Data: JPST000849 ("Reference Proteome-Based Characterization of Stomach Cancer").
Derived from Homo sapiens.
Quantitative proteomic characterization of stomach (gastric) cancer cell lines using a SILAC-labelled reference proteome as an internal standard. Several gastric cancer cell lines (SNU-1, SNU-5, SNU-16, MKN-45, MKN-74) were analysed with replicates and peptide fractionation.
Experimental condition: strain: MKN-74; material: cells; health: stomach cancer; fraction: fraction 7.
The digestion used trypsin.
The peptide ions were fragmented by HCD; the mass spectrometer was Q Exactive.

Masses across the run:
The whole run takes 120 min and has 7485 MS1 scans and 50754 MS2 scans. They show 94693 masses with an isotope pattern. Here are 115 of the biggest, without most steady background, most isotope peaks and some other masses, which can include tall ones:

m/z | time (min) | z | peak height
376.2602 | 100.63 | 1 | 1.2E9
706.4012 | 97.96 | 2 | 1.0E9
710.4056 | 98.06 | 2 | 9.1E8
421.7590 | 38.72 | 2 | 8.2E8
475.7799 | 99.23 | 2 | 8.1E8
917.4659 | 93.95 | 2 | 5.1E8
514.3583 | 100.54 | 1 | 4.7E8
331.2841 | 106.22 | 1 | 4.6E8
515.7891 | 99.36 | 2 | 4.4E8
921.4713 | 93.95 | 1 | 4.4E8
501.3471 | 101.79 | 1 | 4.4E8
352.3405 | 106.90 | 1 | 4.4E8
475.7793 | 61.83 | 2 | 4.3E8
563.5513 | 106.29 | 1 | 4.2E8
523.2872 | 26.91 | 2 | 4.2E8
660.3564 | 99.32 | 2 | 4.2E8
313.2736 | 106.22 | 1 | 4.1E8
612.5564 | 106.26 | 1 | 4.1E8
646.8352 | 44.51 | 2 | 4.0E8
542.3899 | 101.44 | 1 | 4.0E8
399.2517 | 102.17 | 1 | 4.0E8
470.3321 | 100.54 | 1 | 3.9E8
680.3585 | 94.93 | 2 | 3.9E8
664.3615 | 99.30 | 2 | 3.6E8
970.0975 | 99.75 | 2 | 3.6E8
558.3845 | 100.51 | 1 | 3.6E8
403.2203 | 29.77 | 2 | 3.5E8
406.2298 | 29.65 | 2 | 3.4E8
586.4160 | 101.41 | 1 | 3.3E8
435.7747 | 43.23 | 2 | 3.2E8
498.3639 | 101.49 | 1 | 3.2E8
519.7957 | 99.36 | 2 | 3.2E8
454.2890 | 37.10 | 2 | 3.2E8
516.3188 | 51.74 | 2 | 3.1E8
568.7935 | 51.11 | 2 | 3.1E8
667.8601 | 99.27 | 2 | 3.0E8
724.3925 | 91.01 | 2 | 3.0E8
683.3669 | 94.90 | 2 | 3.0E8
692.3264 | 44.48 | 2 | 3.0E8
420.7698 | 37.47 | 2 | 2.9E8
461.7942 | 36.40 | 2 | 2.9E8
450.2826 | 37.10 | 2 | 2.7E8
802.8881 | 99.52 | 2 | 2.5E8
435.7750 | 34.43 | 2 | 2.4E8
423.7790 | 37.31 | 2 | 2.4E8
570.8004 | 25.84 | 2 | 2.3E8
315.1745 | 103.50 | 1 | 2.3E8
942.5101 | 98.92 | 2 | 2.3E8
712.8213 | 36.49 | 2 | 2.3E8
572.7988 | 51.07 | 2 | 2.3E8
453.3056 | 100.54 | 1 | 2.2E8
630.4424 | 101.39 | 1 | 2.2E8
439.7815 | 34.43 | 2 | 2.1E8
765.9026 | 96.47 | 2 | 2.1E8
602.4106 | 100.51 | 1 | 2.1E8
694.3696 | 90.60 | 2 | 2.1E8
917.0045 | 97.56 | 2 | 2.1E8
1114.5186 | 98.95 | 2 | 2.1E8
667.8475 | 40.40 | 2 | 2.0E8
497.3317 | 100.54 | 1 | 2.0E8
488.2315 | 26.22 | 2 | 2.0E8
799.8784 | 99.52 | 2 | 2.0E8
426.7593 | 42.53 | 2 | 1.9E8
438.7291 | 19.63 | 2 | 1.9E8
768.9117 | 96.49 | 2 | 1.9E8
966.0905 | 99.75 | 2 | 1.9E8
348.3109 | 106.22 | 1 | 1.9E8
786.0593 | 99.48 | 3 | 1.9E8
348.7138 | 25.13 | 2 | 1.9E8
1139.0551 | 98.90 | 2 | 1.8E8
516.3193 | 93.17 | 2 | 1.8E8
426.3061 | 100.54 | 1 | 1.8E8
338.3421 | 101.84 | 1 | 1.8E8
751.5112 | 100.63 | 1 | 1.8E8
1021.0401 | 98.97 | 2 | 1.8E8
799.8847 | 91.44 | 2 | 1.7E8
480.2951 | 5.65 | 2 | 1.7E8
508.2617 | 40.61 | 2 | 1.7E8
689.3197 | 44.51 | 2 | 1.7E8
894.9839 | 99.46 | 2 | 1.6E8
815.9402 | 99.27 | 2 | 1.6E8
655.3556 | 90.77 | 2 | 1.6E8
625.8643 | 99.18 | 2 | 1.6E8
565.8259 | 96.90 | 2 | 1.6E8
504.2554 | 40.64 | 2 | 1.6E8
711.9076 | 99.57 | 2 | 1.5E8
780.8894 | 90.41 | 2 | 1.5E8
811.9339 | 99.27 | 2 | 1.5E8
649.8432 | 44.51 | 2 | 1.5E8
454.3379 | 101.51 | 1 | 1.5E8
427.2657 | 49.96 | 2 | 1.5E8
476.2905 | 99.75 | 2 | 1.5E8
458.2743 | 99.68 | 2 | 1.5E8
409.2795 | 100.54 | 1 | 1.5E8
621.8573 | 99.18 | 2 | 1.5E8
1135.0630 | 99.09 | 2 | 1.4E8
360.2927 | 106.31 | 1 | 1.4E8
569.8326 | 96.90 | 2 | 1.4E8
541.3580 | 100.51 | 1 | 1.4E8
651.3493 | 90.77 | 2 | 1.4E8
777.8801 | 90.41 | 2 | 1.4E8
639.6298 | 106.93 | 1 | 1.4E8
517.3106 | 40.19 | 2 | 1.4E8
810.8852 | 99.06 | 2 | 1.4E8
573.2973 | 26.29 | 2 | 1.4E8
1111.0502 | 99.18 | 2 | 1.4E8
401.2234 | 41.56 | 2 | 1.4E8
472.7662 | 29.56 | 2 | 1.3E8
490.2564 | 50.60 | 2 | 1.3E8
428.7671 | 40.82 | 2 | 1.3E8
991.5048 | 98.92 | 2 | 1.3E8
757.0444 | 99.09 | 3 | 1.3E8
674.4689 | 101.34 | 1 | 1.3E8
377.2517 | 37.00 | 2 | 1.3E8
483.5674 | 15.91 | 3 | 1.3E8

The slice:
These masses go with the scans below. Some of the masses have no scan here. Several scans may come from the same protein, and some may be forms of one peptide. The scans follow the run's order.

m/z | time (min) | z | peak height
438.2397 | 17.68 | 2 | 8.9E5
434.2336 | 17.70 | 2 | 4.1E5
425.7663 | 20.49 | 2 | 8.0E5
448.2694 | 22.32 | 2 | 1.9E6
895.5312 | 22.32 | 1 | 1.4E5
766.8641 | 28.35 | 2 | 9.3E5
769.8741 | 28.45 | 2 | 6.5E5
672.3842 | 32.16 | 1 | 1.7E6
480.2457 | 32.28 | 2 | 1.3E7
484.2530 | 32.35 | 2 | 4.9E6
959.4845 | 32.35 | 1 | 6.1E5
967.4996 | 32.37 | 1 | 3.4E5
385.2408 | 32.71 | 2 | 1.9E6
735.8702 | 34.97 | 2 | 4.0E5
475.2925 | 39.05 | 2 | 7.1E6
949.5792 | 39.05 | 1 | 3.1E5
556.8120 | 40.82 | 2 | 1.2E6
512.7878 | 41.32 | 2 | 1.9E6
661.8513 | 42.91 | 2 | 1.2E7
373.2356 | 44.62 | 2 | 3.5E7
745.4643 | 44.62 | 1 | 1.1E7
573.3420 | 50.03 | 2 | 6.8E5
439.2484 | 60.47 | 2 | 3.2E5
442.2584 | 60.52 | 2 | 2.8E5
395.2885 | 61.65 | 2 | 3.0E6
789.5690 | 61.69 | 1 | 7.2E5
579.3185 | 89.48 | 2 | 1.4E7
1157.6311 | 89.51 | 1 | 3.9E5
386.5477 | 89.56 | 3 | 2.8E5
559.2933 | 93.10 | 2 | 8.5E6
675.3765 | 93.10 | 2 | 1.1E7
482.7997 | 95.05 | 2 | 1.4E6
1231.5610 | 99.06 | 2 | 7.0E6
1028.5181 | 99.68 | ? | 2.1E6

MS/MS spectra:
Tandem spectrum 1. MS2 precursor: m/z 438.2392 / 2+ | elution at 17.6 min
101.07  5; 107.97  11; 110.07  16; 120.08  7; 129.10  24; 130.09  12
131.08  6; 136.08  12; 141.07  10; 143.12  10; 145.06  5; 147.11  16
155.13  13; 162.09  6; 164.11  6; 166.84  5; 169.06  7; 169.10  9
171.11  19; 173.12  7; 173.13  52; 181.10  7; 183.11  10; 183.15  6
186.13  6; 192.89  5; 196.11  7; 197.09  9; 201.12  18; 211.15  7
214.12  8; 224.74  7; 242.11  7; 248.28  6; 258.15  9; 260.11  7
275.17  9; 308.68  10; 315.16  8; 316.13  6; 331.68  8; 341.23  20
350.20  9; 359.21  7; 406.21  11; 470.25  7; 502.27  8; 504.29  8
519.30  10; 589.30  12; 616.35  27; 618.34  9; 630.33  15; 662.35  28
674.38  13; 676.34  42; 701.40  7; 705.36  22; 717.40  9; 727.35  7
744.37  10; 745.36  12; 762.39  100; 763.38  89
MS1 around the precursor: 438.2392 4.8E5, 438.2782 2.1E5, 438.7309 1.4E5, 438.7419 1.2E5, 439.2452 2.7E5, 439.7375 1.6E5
Assignment: IGSNYSVK[Label:13C(6)15N(2)], probable, 95%
Identified fragments: y7+ (762.39), y6+ (705.36), y3+ (341.23), b2+ (171.11), y1+ (155.13), immonium Y (136.08), y7-NH3+ (745.36), a2+ (143.12), y7-H2O+ (744.37), y5+ (618.34), b3+ (258.15), y4+ (504.29)
Further peaks fit a co-eluting peptide: GTTPLMQK (2+, m/z 438.24): y1+ (147.11), y2+ (275.17), y3+ (406.21), y4+ (519.30), y5+ (616.35), y6+ (717.40)

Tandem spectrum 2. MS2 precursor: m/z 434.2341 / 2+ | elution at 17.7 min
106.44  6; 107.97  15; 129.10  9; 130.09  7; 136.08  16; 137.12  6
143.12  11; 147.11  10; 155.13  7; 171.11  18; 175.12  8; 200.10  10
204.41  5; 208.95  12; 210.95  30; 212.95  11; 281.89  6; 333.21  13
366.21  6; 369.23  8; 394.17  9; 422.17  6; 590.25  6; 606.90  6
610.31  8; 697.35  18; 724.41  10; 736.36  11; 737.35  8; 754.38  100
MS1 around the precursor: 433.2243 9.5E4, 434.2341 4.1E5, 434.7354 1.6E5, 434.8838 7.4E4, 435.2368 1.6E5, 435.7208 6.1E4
Compared with scan 1, this peptide measures about 8.01 Da lighter. Shared peaks include that scan's b2+. Moved by the same mass: that scan's y1+ to 147.11, y3+ to 333.21, y5+ to 610.31, y6+ to 697.35, y7+ to 754.38.
Assignment: IGSNYSVK, confident, 99%
Identified fragments: y7+ (754.38), b2+ (171.11), y6+ (697.35), immonium Y (136.08), y3+ (333.21), a2+ (143.12), y7-H2O+ (736.36), y1+ (147.11), y1-H2O+ (129.10), y7-NH3+ (737.35), y5+ (610.31), y1-NH3+ (130.09), int GSNY (422.17)

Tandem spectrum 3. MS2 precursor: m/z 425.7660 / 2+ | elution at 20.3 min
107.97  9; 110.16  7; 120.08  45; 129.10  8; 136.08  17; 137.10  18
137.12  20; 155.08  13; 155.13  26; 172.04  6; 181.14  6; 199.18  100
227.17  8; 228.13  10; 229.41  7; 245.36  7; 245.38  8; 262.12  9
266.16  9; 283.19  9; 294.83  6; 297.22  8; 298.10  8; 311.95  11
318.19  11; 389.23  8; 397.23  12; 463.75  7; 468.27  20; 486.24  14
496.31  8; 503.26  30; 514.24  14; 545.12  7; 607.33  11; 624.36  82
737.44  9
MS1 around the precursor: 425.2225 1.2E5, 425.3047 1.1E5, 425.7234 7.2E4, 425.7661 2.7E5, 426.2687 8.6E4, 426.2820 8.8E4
Assignment: LIGVANQK[Label:13C(6)15N(2)], confident, 99%
Identified fragments: a2+ (199.18), y6+ (624.36), y1+ (155.13), y4+ (468.27), y1-H2O+ (137.12), y3+ (397.23), y6-NH3+ (607.33), int GVA (228.13), y7+ (737.44), y2-NH3+ (266.16), y2+ (283.19), b2+ (227.17)

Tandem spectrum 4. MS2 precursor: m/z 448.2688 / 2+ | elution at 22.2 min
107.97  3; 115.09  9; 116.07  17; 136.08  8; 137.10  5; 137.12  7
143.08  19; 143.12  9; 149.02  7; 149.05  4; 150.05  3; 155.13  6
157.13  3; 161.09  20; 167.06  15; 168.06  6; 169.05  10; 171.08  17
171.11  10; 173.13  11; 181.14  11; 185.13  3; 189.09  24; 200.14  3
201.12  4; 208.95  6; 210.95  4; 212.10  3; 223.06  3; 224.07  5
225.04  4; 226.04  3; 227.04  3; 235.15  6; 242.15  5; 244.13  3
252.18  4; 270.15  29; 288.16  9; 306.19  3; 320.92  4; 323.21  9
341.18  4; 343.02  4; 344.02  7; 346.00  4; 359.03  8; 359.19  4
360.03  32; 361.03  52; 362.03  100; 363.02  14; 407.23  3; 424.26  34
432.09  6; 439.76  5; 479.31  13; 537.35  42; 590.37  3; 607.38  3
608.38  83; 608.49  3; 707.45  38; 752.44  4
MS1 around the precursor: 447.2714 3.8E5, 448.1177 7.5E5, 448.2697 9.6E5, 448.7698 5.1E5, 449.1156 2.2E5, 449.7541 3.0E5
Assignment: STVALTAAR[Label:13C(6)], confident, 99%
Identified fragments: y6+ (608.38), y5+ (537.35), y7+ (707.45), y4+ (424.26), b3-H2O+ (270.15), b2+ (189.09), a2+ (161.09), int AA (143.08), b2-H2O+ (171.08), int TV-CO (173.13), y1+ (181.14), int VA (171.11), y3+ (323.21), int VA-CO (143.12), b3+ (288.16), int AA-CO (115.09), y2-NH3+ (235.15), b4+ (359.19), b4-H2O+ (341.18), y2+ (252.18), int TV (201.12), y4-NH3+ (407.23), int TAA (244.13), int AL-CO (157.13), y6-H2O+ (590.37), int AL (185.13), y3-NH3+ (306.19)

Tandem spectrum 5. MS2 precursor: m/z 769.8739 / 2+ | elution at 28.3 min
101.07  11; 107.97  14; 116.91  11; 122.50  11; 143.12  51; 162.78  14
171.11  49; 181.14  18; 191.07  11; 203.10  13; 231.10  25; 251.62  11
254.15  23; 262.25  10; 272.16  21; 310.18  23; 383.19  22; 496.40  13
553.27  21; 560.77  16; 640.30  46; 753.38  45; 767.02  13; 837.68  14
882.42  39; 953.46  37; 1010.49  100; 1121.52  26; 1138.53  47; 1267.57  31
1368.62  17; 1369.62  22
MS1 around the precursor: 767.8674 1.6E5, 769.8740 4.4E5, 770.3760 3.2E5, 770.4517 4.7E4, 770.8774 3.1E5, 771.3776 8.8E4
Assignment: AVTEQGAELSNEER[Label:13C(6)], confident, 99%
Identified fragments: y9+ (1010.49), a2+ (143.12), b2+ (171.11), y10+ (1138.53), y5+ (640.30), y6+ (753.38), y7+ (882.42), y8+ (953.46), y11+ (1267.57), y10-NH3+ (1121.52), int TE (231.10), y2+ (310.18), b3-H2O+ (254.15), b4-H2O+ (383.19), y12+ 13C (1369.62), y4+ (553.27), b3+ (272.16), y1+ (181.14), y12+ (1368.62), y10-H2O++ (560.77), int TE-CO (203.10), immonium Q (101.07)

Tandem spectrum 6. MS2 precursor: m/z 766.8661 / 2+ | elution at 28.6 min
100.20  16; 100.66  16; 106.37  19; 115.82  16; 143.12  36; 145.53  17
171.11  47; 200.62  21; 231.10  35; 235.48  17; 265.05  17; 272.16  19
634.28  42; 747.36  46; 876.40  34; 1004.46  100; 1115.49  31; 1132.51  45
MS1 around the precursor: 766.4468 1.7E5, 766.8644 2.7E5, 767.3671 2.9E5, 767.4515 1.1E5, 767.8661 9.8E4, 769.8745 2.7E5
Compared with scan 5, this peptide measures about 6.02 Da lighter. Recurring here: that scan's b2+ and b3+. Shifted by that mass: that scan's y5+ to 634.28, y6+ to 747.36, y7+ to 876.40, y9+ to 1004.46, y10+ to 1132.51.
Assignment: AVTEQGAELSNEER, confident, 99%
Identified fragments: y9+ (1004.46), b2+ (171.11), y6+ (747.36), y10+ (1132.51), y5+ (634.28), a2+ (143.12), int TE (231.10), y7+ (876.40), y10-NH3+ (1115.49), b3+ (272.16)

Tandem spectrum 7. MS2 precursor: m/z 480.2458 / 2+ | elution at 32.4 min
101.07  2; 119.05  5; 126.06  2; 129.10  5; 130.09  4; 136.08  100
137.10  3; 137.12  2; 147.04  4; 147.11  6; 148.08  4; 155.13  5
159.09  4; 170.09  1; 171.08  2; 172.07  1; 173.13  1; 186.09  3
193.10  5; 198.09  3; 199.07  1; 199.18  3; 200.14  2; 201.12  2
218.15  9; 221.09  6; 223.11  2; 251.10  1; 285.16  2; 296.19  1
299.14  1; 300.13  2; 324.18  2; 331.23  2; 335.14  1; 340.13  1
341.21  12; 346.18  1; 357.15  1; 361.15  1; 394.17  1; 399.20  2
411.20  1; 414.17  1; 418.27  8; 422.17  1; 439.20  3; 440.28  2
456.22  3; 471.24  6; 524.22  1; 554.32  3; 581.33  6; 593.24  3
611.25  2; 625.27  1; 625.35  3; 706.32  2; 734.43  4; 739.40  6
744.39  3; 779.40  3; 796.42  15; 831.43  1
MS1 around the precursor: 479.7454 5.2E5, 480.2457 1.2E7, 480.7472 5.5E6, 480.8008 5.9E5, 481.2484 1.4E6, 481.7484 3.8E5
Assignment: QSYYSIAK, confident, 99%
Identified fragments: immonium Y (136.08), y2+ (218.15), y4+ (418.27), precursor-H2O++ (471.24), y1+ (147.11), y5+ (581.33), y1-H2O+ (129.10), y1-NH3+ (130.09), b2-H2O+ (198.09), y6+ (744.39), b5-H2O+ (611.25), a1+ (101.07), y3+ (331.23), int SY-CO (223.11), y2-NH3+ (201.12), y2-H2O+ (200.14), y7+ (831.43), b3-H2O+ (361.15), b2-NH3+ (199.07), int SY (251.10), int SYY (414.17), b4-H2O+ (524.22)

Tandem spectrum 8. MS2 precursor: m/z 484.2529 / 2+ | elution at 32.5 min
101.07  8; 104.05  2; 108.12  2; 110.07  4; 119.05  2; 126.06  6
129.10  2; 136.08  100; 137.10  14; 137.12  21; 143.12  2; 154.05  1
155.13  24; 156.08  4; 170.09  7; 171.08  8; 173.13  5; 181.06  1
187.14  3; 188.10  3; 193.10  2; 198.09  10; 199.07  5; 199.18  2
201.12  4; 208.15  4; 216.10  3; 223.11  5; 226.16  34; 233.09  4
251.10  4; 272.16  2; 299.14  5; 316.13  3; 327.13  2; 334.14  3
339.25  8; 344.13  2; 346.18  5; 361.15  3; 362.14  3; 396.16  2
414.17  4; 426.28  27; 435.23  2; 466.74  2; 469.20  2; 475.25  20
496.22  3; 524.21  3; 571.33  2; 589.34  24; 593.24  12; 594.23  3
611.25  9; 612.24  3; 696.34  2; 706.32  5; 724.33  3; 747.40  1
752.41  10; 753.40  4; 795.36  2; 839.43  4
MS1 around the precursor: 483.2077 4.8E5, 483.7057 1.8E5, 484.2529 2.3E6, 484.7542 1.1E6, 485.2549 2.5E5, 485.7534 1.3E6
Against scan 7, the neutral mass is about 8.01 Da heavier. Moved by the same mass: scan 7's y1+ to 155.13, y2+ to 226.16, y3+ to 339.25, y4+ to 426.28, y5+ to 589.34.
Assignment: QSYYSIAK[Label:13C(6)15N(2)], confident, 99%
Identified fragments: immonium Y (136.08), y2+ (226.16), y4+ (426.28), y1+ (155.13), y5+ (589.34), y1-H2O+ (137.12), precursor-H2O++ (475.25), y6+ (752.41), b2-H2O+ (198.09), b5-H2O+ (611.25), a1+ (101.07), y3+ (339.25), int SI-CO (173.13), int YY-CO (299.14), int SY-CO (223.11), b2-NH3+ (199.07), y2-H2O+ (208.15), y7+ (839.43), int SI (201.12), int SY (251.10), int SYY (414.17), int SY-H2O (233.09), a2+ (188.10), b6-H2O+ (724.33), b3-H2O+ (361.15), b2+ (216.10), b4-H2O+ (524.21), b3-NH3+ (362.14), int SIA (272.16), int YY (327.13), int SYY-H2O (396.16), b7-H2O+ (795.36), y5-H2O+ (571.33), int YSIA (435.23)

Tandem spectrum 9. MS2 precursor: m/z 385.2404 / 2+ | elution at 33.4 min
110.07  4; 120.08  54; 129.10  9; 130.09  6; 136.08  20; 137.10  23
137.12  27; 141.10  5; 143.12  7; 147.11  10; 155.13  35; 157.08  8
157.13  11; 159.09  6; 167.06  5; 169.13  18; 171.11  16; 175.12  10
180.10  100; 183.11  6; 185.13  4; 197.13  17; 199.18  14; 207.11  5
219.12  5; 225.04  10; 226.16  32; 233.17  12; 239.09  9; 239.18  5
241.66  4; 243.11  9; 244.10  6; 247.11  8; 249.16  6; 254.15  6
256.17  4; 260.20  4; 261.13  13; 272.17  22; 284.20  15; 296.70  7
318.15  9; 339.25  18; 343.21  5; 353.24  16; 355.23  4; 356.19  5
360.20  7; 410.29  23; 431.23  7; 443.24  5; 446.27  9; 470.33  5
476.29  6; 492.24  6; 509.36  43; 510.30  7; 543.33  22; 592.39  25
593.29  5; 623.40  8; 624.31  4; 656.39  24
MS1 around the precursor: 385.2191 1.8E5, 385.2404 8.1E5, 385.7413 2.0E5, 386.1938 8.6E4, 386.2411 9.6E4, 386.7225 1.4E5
Assignment: LM[Oxidation]VALAK[Label:13C(6)15N(2)], confident, 99%
Identified fragments: y5+ (509.36), y1+ (155.13), y2+ (226.16), y1-H2O+ (137.12), y6-CH4SO+ (592.39), y6+ (656.39), y4+ (410.29), y3+ (339.25), b2-CH4SO+ (197.13), precursor-CH4SO++ (353.24), int VAL (284.20), b2+ (261.13), int M[Oxidation]VA (318.15), b4+ (431.23), b3+ (360.20), int VALA (355.23), int ALA (256.17)

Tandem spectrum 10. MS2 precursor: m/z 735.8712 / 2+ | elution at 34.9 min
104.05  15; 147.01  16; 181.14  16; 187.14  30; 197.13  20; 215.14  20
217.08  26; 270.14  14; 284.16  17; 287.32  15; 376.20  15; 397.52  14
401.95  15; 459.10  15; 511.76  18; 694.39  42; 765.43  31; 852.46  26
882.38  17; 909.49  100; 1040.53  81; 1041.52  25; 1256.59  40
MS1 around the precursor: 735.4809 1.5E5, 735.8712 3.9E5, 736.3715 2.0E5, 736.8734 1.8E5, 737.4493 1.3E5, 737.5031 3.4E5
Assignment: ITSEMGSASQANIR[Label:13C(6)], confident, 99%
Identified fragments: y9+ (909.49), y10+ (1040.53), y6+ (694.39), y12+ (1256.59), y7+ (765.43), a2+ (187.14), int SE (217.08), y8+ (852.46), b2-H2O+ (197.13), b2+ (215.14), y10-H2O++ (511.76), b3-H2O+ (284.16), y1+ (181.14), immonium M (104.05)

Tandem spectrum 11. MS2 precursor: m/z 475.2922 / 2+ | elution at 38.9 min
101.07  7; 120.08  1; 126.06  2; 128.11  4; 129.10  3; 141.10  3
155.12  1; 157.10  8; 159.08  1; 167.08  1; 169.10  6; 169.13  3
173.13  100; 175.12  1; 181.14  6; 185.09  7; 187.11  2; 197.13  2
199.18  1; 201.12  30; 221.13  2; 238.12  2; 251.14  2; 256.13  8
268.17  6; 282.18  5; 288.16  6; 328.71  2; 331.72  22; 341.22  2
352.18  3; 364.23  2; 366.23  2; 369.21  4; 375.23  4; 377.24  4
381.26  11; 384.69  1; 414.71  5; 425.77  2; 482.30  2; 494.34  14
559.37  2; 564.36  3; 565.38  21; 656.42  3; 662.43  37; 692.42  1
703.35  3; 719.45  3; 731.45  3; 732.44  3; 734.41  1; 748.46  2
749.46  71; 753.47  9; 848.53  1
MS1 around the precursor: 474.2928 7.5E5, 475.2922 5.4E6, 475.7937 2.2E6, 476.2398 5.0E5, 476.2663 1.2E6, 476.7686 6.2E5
Assignment: TVSPALISR[Label:13C(6)], confident, 99%
Identified fragments: a2+ (173.13), y7+ (749.46), y6+ (662.43), b2+ (201.12), y6++ (331.72), y5+ (565.38), y4+ (494.34), y3+ (381.26), int SPA (256.13), int SP-CO (157.10), int SP (185.09), y1+ (181.14), y2+ (268.17), int PA (169.10), b3+ (288.16), int PAL (282.18), int SPAL (369.21), y7++ (375.23), y7-H2O+ (731.45), int PA-CO (141.10), y7-NH3+ (732.44), int SPA-H2O (238.12), int PALIS (482.30), y2-NH3+ (251.14), int VS (187.11), y7-H2O++ (366.23), y3-NH3+ (364.23), int SP-H2O (167.08), y8+ (848.53)

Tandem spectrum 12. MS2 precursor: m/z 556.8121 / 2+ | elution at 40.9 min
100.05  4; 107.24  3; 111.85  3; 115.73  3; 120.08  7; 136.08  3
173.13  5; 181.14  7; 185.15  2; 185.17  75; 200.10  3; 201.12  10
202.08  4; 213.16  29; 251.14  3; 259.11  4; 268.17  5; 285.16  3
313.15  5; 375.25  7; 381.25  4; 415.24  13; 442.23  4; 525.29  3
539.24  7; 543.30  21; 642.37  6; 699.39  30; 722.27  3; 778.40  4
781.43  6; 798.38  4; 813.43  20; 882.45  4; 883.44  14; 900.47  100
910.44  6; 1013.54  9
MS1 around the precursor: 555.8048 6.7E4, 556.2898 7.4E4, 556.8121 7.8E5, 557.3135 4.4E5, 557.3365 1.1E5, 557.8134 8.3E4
Assignment: VLSNGVQFSR[Label:13C(6)], confident, 99%
Identified fragments: y8+ (900.47), a2+ (185.17), y6+ (699.39), b2+ (213.16), y4+ (543.30), y7+ (813.43), y8-NH3+ (883.44), y3+ (415.24), int LS (201.12), y9+ (1013.54), immonium F (120.08), y1+ (181.14), y5+ (642.37), y2+ (268.17), int LS-CO (173.13), y8-H2O+ (882.45), y4-H2O+ (525.29), int GVQ (285.16), y2-NH3+ (251.14)

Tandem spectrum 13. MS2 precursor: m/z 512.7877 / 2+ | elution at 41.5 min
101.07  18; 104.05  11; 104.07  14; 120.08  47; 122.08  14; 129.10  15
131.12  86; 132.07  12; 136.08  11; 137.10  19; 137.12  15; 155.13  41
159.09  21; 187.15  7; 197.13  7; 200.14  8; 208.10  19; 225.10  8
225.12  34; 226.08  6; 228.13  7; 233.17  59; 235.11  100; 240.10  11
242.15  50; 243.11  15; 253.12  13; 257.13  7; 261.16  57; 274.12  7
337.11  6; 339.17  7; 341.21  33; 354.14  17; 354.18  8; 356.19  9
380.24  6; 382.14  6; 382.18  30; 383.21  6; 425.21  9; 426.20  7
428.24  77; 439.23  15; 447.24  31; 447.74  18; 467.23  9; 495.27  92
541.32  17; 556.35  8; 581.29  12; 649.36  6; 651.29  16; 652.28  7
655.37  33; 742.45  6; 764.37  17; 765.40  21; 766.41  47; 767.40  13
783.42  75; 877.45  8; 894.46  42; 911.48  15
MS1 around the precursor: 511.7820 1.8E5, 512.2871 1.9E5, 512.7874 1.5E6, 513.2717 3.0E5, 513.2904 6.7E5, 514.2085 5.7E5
Assignment: LQQNISWK[Label:13C(6)15N(2)], confident, 99%
Identified fragments: y3+ (428.24), y6+ (783.42), b2+ (242.15), y6-NH3+ (766.41), y7-NH3+ (894.46), y1+ (155.13), b2-NH3+ (225.12), y2+ (341.21), y5+ (655.37), y7-H2O++ (447.24), immonium W (159.09), immonium Q (101.07), y4+ (541.32), y7+ (911.48), y1-H2O+ (137.12), b4-NH3+ (467.23), int QNI (356.19), y6-H2O++ (383.21)

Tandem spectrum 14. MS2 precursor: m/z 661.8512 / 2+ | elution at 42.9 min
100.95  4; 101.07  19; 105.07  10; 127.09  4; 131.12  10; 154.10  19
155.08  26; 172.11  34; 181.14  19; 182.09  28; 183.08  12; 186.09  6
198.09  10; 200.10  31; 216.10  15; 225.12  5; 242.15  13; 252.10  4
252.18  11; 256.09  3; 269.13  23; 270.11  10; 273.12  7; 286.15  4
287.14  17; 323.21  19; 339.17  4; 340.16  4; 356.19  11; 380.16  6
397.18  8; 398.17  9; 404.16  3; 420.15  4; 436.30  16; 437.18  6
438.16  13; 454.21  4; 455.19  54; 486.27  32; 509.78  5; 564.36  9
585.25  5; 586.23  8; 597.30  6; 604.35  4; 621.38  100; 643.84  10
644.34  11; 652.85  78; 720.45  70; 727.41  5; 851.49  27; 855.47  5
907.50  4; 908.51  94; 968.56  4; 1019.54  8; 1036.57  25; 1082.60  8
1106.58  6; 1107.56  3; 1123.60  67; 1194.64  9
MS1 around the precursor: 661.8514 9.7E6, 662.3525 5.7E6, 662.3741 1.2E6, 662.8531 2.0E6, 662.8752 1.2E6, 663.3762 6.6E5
Assignment: QASQGMVGQLAAR[Label:13C(6)], confident, 99%
Identified fragments: y6+ (621.38), y9+ (908.51), precursor-H2O++ (652.85), y7+ (720.45), y11+ (1123.60), b5-NH3+ (455.19), a2+ (172.11), b2+ (200.10), b2-H2O+ (182.09), y8+ (851.49), y10+ (1036.57), b3-H2O+ (269.13), a1+ (101.07), y1+ (181.14), y3+ (323.21), b3+ (287.14), y4+ (436.30), int SQ (216.10), int QL (242.15), b2-NH3+ (183.08), y2+ (252.18), b3-NH3+ (270.11), int SQ-H2O (198.09), y12+ (1194.64), y5+ (564.36), b4-NH3+ (398.17), y10-NH3+ (1019.54), b6-NH3+ (586.23), b4-H2O+ (397.18), int SQG (273.12), y11-NH3+ (1106.58), int QG (186.09), b6-H2O+ (585.25), y6-NH3+ (604.35), b5-H2O+ (454.21), int SQGM (404.16)

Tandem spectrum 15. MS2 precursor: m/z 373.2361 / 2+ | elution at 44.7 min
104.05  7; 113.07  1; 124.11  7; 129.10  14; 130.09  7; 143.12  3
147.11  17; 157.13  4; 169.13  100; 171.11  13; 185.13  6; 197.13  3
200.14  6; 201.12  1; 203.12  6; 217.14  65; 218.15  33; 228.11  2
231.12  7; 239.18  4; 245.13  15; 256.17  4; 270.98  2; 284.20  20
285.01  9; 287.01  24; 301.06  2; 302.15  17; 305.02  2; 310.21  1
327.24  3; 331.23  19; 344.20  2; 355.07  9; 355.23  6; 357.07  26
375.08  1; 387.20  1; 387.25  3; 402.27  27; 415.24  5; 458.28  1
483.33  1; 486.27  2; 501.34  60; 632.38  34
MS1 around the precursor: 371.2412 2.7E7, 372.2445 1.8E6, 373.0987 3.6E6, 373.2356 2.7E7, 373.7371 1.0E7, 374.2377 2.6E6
Assignment: LMVALAK, confident, 99%
Identified fragments: a2+ (217.14), y5+ (501.34), y6+ (632.38), y2+ (218.15), y4+ (402.27), int VAL (284.20), y3+ (331.23), int MVA (302.15), y1+ (147.11), b2+ (245.13), y1-H2O+ (129.10), int VA (171.11), int MV (231.12), y1-NH3+ (130.09), immonium M (104.05), int MV-CO (203.12), int VALA (355.23), int AL (185.13), y2-H2O+ (200.14), b4+ (415.24), int ALA (256.17), int AL-CO (157.13), int VA-CO (143.12), b3+ (344.20), y2-NH3+ (201.12)

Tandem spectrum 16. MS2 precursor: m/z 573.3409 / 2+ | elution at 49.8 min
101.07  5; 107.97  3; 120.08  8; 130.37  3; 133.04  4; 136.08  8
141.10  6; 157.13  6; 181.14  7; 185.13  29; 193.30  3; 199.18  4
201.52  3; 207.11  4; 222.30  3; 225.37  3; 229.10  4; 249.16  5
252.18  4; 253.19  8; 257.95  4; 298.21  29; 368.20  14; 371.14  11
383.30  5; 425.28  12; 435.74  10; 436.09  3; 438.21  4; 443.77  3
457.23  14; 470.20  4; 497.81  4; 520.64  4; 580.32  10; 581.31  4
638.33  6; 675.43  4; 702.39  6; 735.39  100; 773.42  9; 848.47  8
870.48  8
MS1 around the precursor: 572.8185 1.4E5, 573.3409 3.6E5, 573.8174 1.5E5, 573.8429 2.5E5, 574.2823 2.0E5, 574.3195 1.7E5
Assignment: LAIIPGGGGTQR[Label:13C(6)], confident, 99%
Identified fragments: y8+ (735.39), b2+ (185.13), b3+ (298.21), y8++ (368.20), y9+ (848.47), y1+ (181.14), a2+ (157.13), y7+ (638.33), immonium Q (101.07), y6+ (581.31)

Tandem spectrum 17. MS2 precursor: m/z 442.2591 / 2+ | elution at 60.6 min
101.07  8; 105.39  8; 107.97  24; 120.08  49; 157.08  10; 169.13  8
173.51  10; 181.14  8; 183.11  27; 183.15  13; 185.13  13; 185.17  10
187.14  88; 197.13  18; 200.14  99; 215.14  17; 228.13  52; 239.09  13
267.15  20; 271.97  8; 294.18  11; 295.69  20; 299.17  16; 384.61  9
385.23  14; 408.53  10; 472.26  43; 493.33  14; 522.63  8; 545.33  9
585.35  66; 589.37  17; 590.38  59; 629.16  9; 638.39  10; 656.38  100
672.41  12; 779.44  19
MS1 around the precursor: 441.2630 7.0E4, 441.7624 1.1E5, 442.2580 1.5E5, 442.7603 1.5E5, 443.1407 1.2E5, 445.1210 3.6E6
Assignment: NLALSGFR[Label:13C(6)], confident, 99%
Identified fragments: y6+ (656.38), a2+ (200.14), y5+ (585.35), b2+ (228.13), immonium F (120.08), y4+ (472.26), b3+ (299.17), y3+ (385.23), int LA (185.13), y1+ (181.14)

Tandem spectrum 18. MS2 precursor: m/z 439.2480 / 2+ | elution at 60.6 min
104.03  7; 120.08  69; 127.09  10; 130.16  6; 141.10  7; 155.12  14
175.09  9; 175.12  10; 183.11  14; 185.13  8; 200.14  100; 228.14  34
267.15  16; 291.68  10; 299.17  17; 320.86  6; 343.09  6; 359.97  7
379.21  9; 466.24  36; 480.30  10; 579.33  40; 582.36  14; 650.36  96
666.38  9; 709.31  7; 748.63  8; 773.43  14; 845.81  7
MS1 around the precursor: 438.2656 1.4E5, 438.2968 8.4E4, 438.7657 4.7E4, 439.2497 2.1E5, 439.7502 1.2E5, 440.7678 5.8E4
Relative to scan 17, this peptide measures about 6.02 Da lighter. Shared peaks include that scan's b2+ and b3+. Moved by the same mass: scan 17's y1+ to 175.12, y3+ to 379.21, y4+ to 466.24, y5+ to 579.33, y6+ to 650.36.
Assignment: NLALSGFR, confident, 99%
Identified fragments: a2+ (200.14), y6+ (650.36), immonium F (120.08), y5+ (579.33), y4+ (466.24), b2+ (228.14), b3+ (299.17), y1+ (175.12), y3+ (379.21), int LA (185.13)

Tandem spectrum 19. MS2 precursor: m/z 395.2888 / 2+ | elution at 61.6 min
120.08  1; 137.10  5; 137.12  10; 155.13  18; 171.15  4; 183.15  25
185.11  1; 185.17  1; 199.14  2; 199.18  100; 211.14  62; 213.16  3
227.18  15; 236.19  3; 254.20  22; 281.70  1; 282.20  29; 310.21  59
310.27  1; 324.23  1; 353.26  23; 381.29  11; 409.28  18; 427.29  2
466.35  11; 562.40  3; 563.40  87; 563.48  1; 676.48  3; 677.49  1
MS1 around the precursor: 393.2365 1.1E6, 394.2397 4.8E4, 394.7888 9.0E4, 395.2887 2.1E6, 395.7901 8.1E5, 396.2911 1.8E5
Assignment: IIPLVVK[Label:13C(6)15N(2)], confident, 98%
Identified fragments: a2+ (199.18), y5+ (563.40), int IP (211.14), int PLV (310.21), y5++ (282.20), int IP-CO (183.15), y3+ (353.26), y2+ (254.20), y1+ (155.13), int PLVV (409.28), b2+ (227.18), y4+ (466.35), y1-H2O+ (137.12), int VV-CO (171.15), int LV (213.16), y2-H2O+ (236.19), int VV (199.14), int LV-CO (185.17), b3+ (324.23)

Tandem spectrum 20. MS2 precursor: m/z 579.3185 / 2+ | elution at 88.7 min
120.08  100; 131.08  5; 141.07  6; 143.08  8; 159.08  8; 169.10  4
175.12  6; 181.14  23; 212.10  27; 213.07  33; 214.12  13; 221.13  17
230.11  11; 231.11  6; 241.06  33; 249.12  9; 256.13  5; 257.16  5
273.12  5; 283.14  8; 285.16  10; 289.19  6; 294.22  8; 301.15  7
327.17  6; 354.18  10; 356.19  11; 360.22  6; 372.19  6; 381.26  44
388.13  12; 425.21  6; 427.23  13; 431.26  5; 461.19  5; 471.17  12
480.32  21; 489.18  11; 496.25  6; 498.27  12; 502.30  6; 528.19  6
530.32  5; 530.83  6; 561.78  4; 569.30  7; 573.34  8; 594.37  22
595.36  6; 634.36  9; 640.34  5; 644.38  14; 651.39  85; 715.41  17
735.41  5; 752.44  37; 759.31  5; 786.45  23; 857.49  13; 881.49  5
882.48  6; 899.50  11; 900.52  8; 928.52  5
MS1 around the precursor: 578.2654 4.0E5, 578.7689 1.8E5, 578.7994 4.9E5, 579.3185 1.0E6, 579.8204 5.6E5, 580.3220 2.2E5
Assignment: ASAAAALAPSATR, probable, 90% / ASAAAAALPSATR, unlikely, 5%
These differ by one swap of neighbours.
Identified fragments (best match): b3-H2O+ (212.10), y8+ (786.45), y7+ (715.41), y9+ (857.49), b3+ (230.11), b5-H2O+ (354.18), b4-H2O+ (283.14), b2+ (159.08), b4+ (301.15), b11+ (882.48), b2-H2O+ (141.07), y1+ (175.12), b5+ (372.19), b6-H2O+ (425.21), a2+ (131.08), y10+ (928.52)

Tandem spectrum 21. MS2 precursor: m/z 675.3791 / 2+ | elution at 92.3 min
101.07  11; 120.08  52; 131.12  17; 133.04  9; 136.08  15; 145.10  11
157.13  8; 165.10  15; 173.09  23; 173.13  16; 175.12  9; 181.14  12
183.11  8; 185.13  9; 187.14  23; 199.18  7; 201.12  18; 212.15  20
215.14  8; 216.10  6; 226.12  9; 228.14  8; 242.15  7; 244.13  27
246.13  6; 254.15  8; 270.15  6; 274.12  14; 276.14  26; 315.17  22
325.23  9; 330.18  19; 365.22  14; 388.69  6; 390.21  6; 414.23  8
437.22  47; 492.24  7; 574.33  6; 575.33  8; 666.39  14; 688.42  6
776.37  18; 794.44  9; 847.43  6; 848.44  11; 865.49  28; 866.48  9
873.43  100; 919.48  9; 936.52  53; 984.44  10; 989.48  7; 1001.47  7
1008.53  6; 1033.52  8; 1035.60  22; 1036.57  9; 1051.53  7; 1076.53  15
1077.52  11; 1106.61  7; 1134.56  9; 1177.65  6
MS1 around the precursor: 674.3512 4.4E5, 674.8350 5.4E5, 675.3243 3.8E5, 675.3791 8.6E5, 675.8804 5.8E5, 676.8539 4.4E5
Assignment: TAAAVAAQSGILDR[Label:13C(6)], confident, 99%
Identified fragments: y9+ (936.52), y8+ (865.49), b3+ (244.13), b2+ (173.09), b4+ (315.17), y10+ (1035.60), y6+ (666.39), y1+ (181.14), immonium Q (101.07), a2+ (145.10), b12-H2O+ (1036.57), y7+ (794.44), b3-H2O+ (226.12), b5+ (414.23), int AAV (242.15), y12+ (1177.65)

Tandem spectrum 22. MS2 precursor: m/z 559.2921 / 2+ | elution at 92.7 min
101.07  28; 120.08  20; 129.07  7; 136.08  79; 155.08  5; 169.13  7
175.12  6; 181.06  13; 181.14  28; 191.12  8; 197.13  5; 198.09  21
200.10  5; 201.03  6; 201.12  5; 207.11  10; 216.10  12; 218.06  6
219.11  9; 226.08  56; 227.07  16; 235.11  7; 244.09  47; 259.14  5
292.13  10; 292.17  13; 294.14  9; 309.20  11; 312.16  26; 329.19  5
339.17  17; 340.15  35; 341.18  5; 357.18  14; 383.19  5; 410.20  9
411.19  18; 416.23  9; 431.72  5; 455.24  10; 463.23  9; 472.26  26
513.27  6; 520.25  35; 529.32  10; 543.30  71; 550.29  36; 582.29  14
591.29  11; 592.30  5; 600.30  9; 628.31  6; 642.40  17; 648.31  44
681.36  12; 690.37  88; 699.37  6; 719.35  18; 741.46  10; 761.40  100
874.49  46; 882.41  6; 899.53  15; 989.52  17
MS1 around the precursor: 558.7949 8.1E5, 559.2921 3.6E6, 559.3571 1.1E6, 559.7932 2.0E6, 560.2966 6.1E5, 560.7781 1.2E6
Assignment: QDIAFAYQR[Label:13C(6)], confident, 99%
Identified fragments: y6+ (761.40), y5+ (690.37), immonium Y (136.08), y4+ (543.30), b2-H2O+ (226.08), b2+ (244.09), y7+ (874.49), precursor-H2O++ (550.29), b3-NH3+ (340.15), a1+ (101.07), y1+ (181.14), y3+ (472.26), immonium F (120.08), b4-NH3+ (411.19), b3-H2O+ (339.17), y8+ (989.52), b2-NH3+ (227.07), b3+ (357.18), y2-NH3+ (292.17), a2+ (216.10), y2+ (309.20), y3-NH3+ (455.24), int YQ (292.13), int AY-CO (207.11), int AF (219.11), b4-H2O+ (410.20), int AF-CO (191.12), int AY (235.11), b6-H2O+ (628.31)

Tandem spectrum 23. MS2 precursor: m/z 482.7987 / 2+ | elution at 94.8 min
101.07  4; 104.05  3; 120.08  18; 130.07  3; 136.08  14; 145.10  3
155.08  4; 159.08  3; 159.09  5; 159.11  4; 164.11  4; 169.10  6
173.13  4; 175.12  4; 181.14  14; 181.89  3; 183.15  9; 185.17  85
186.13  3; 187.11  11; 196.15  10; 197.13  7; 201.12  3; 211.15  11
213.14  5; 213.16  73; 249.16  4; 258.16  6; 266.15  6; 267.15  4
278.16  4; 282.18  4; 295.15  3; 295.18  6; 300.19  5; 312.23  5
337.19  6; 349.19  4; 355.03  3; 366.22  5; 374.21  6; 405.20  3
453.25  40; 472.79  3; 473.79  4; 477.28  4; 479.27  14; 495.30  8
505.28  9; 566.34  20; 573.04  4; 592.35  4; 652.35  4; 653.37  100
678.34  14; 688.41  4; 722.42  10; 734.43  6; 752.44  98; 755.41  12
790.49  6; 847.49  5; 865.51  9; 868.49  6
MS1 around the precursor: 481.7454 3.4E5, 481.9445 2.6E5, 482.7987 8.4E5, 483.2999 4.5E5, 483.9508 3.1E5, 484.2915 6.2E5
Assignment: VLVSLSAGGR[Label:13C(6)], confident, 99%
Identified fragments: y7+ (653.37), y8+ (752.44), a2+ (185.17), b2+ (213.16), y5+ (453.25), y6+ (566.34), y1+ (181.14), int VS (187.11), y8-H2O+ (734.43), y3+ (295.18), int VS-H2O (169.10), int LVS (300.19), y4+ (366.22), b3+ (312.23), int VS-CO (159.11), y1-NH3+ (164.11), int LVS-H2O (282.18), int SL-CO (173.13), y3-NH3+ (278.16), int SA (159.08), int SL (201.12)

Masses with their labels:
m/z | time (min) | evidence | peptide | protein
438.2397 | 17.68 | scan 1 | IGSNYSVK[Label:13C(6)15N(2)] | SQOR
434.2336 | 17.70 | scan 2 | IGSNYSVK | SQOR
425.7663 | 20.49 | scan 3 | LIGVANQK[Label:13C(6)15N(2)] | HEATR1
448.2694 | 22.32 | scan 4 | STVALTAAR[Label:13C(6)] | NAT10
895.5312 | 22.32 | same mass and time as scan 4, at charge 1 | STVALTAAR[Label:13C(6)] | NAT10
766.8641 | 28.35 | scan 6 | AVTEQGAELSNEER | YWHAQ
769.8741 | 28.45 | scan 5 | AVTEQGAELSNEER[Label:13C(6)] | YWHAQ
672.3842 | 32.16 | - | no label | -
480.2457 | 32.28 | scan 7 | QSYYSIAK | CAND1
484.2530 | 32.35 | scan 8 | QSYYSIAK[Label:13C(6)15N(2)] | CAND1
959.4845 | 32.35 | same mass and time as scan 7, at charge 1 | QSYYSIAK | CAND1
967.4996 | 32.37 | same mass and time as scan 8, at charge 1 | QSYYSIAK[Label:13C(6)15N(2)] | CAND1
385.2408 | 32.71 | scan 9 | LM[Oxidation]VALAK[Label:13C(6)15N(2)] | ANXA2 (or a close relative)
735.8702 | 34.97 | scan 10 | ITSEMGSASQANIR[Label:13C(6)] | HEATR1
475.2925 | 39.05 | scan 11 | TVSPALISR[Label:13C(6)] | CAND1
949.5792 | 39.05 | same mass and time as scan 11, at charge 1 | TVSPALISR[Label:13C(6)] | CAND1
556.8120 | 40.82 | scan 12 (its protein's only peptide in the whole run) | VLSNGVQFSR[Label:13C(6)] | GALM (rests on one peptide)
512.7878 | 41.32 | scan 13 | LQQNISWK[Label:13C(6)15N(2)] | HEATR1
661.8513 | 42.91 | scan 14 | QASQGMVGQLAAR[Label:13C(6)] | RUVBL2
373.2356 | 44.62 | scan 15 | LMVALAK | ANXA2 (or a close relative)
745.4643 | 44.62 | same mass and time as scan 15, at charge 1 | LMVALAK | ANXA2 (or a close relative)
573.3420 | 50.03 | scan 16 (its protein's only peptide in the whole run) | LAIIPGGGGTQR[Label:13C(6)] | AUH (rests on one peptide)
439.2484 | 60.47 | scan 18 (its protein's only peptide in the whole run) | NLALSGFR | UBA3 (rests on one peptide)
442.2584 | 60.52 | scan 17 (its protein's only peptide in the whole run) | NLALSGFR[Label:13C(6)] | UBA3 (rests on one peptide)
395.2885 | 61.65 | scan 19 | IIPLVVK[Label:13C(6)15N(2)] | CAND1 (or a close relative)
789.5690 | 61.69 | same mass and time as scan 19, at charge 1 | IIPLVVK[Label:13C(6)15N(2)] | CAND1 (or a close relative)
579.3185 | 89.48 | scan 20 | ASAAAALAPSATR | CENPV
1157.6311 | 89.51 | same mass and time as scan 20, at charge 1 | ASAAAALAPSATR | CENPV
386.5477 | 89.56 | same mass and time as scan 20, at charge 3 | ASAAAALAPSATR | CENPV
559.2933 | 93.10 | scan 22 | QDIAFAYQR[Label:13C(6)] | ANXA2
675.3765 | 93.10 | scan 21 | TAAAVAAQSGILDR[Label:13C(6)] | SQOR
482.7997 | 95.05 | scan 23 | VLVSLSAGGR[Label:13C(6)] | ANXA4
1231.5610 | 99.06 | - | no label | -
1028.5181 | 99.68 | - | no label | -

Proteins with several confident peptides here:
- Scans 1, 2 and 21: 2 peptides of Sulfide:quinone oxidoreductase, mitochondrial (SQOR, Q9Y6N5). These scans cover residues 166-173 and 345-358 of its 450 residues.
- Scans 3, 10 and 13: 3 peptides of HEAT repeat-containing protein 1 (HEATR1, Q9H583). These scans cover residues 656-663, 1627-1634 and 1792-1805 of its 2144 residues.
- Scans 7, 8, 11 and 19: 3 peptides of Cullin-associated NEDD8-dissociated protein 1 (CAND1, Q86VP6). These scans cover residues 256-262, 374-382 and 794-801 of its 1230 residues. 1 of the peptides could also come from a close relative.
- Scans 9, 15 and 22: 2 peptides of Annexin A2 (ANXA2, P07355). These scans cover residues 69-77 and 170-176 of its 339 residues. 1 of the peptides could also come from a close relative.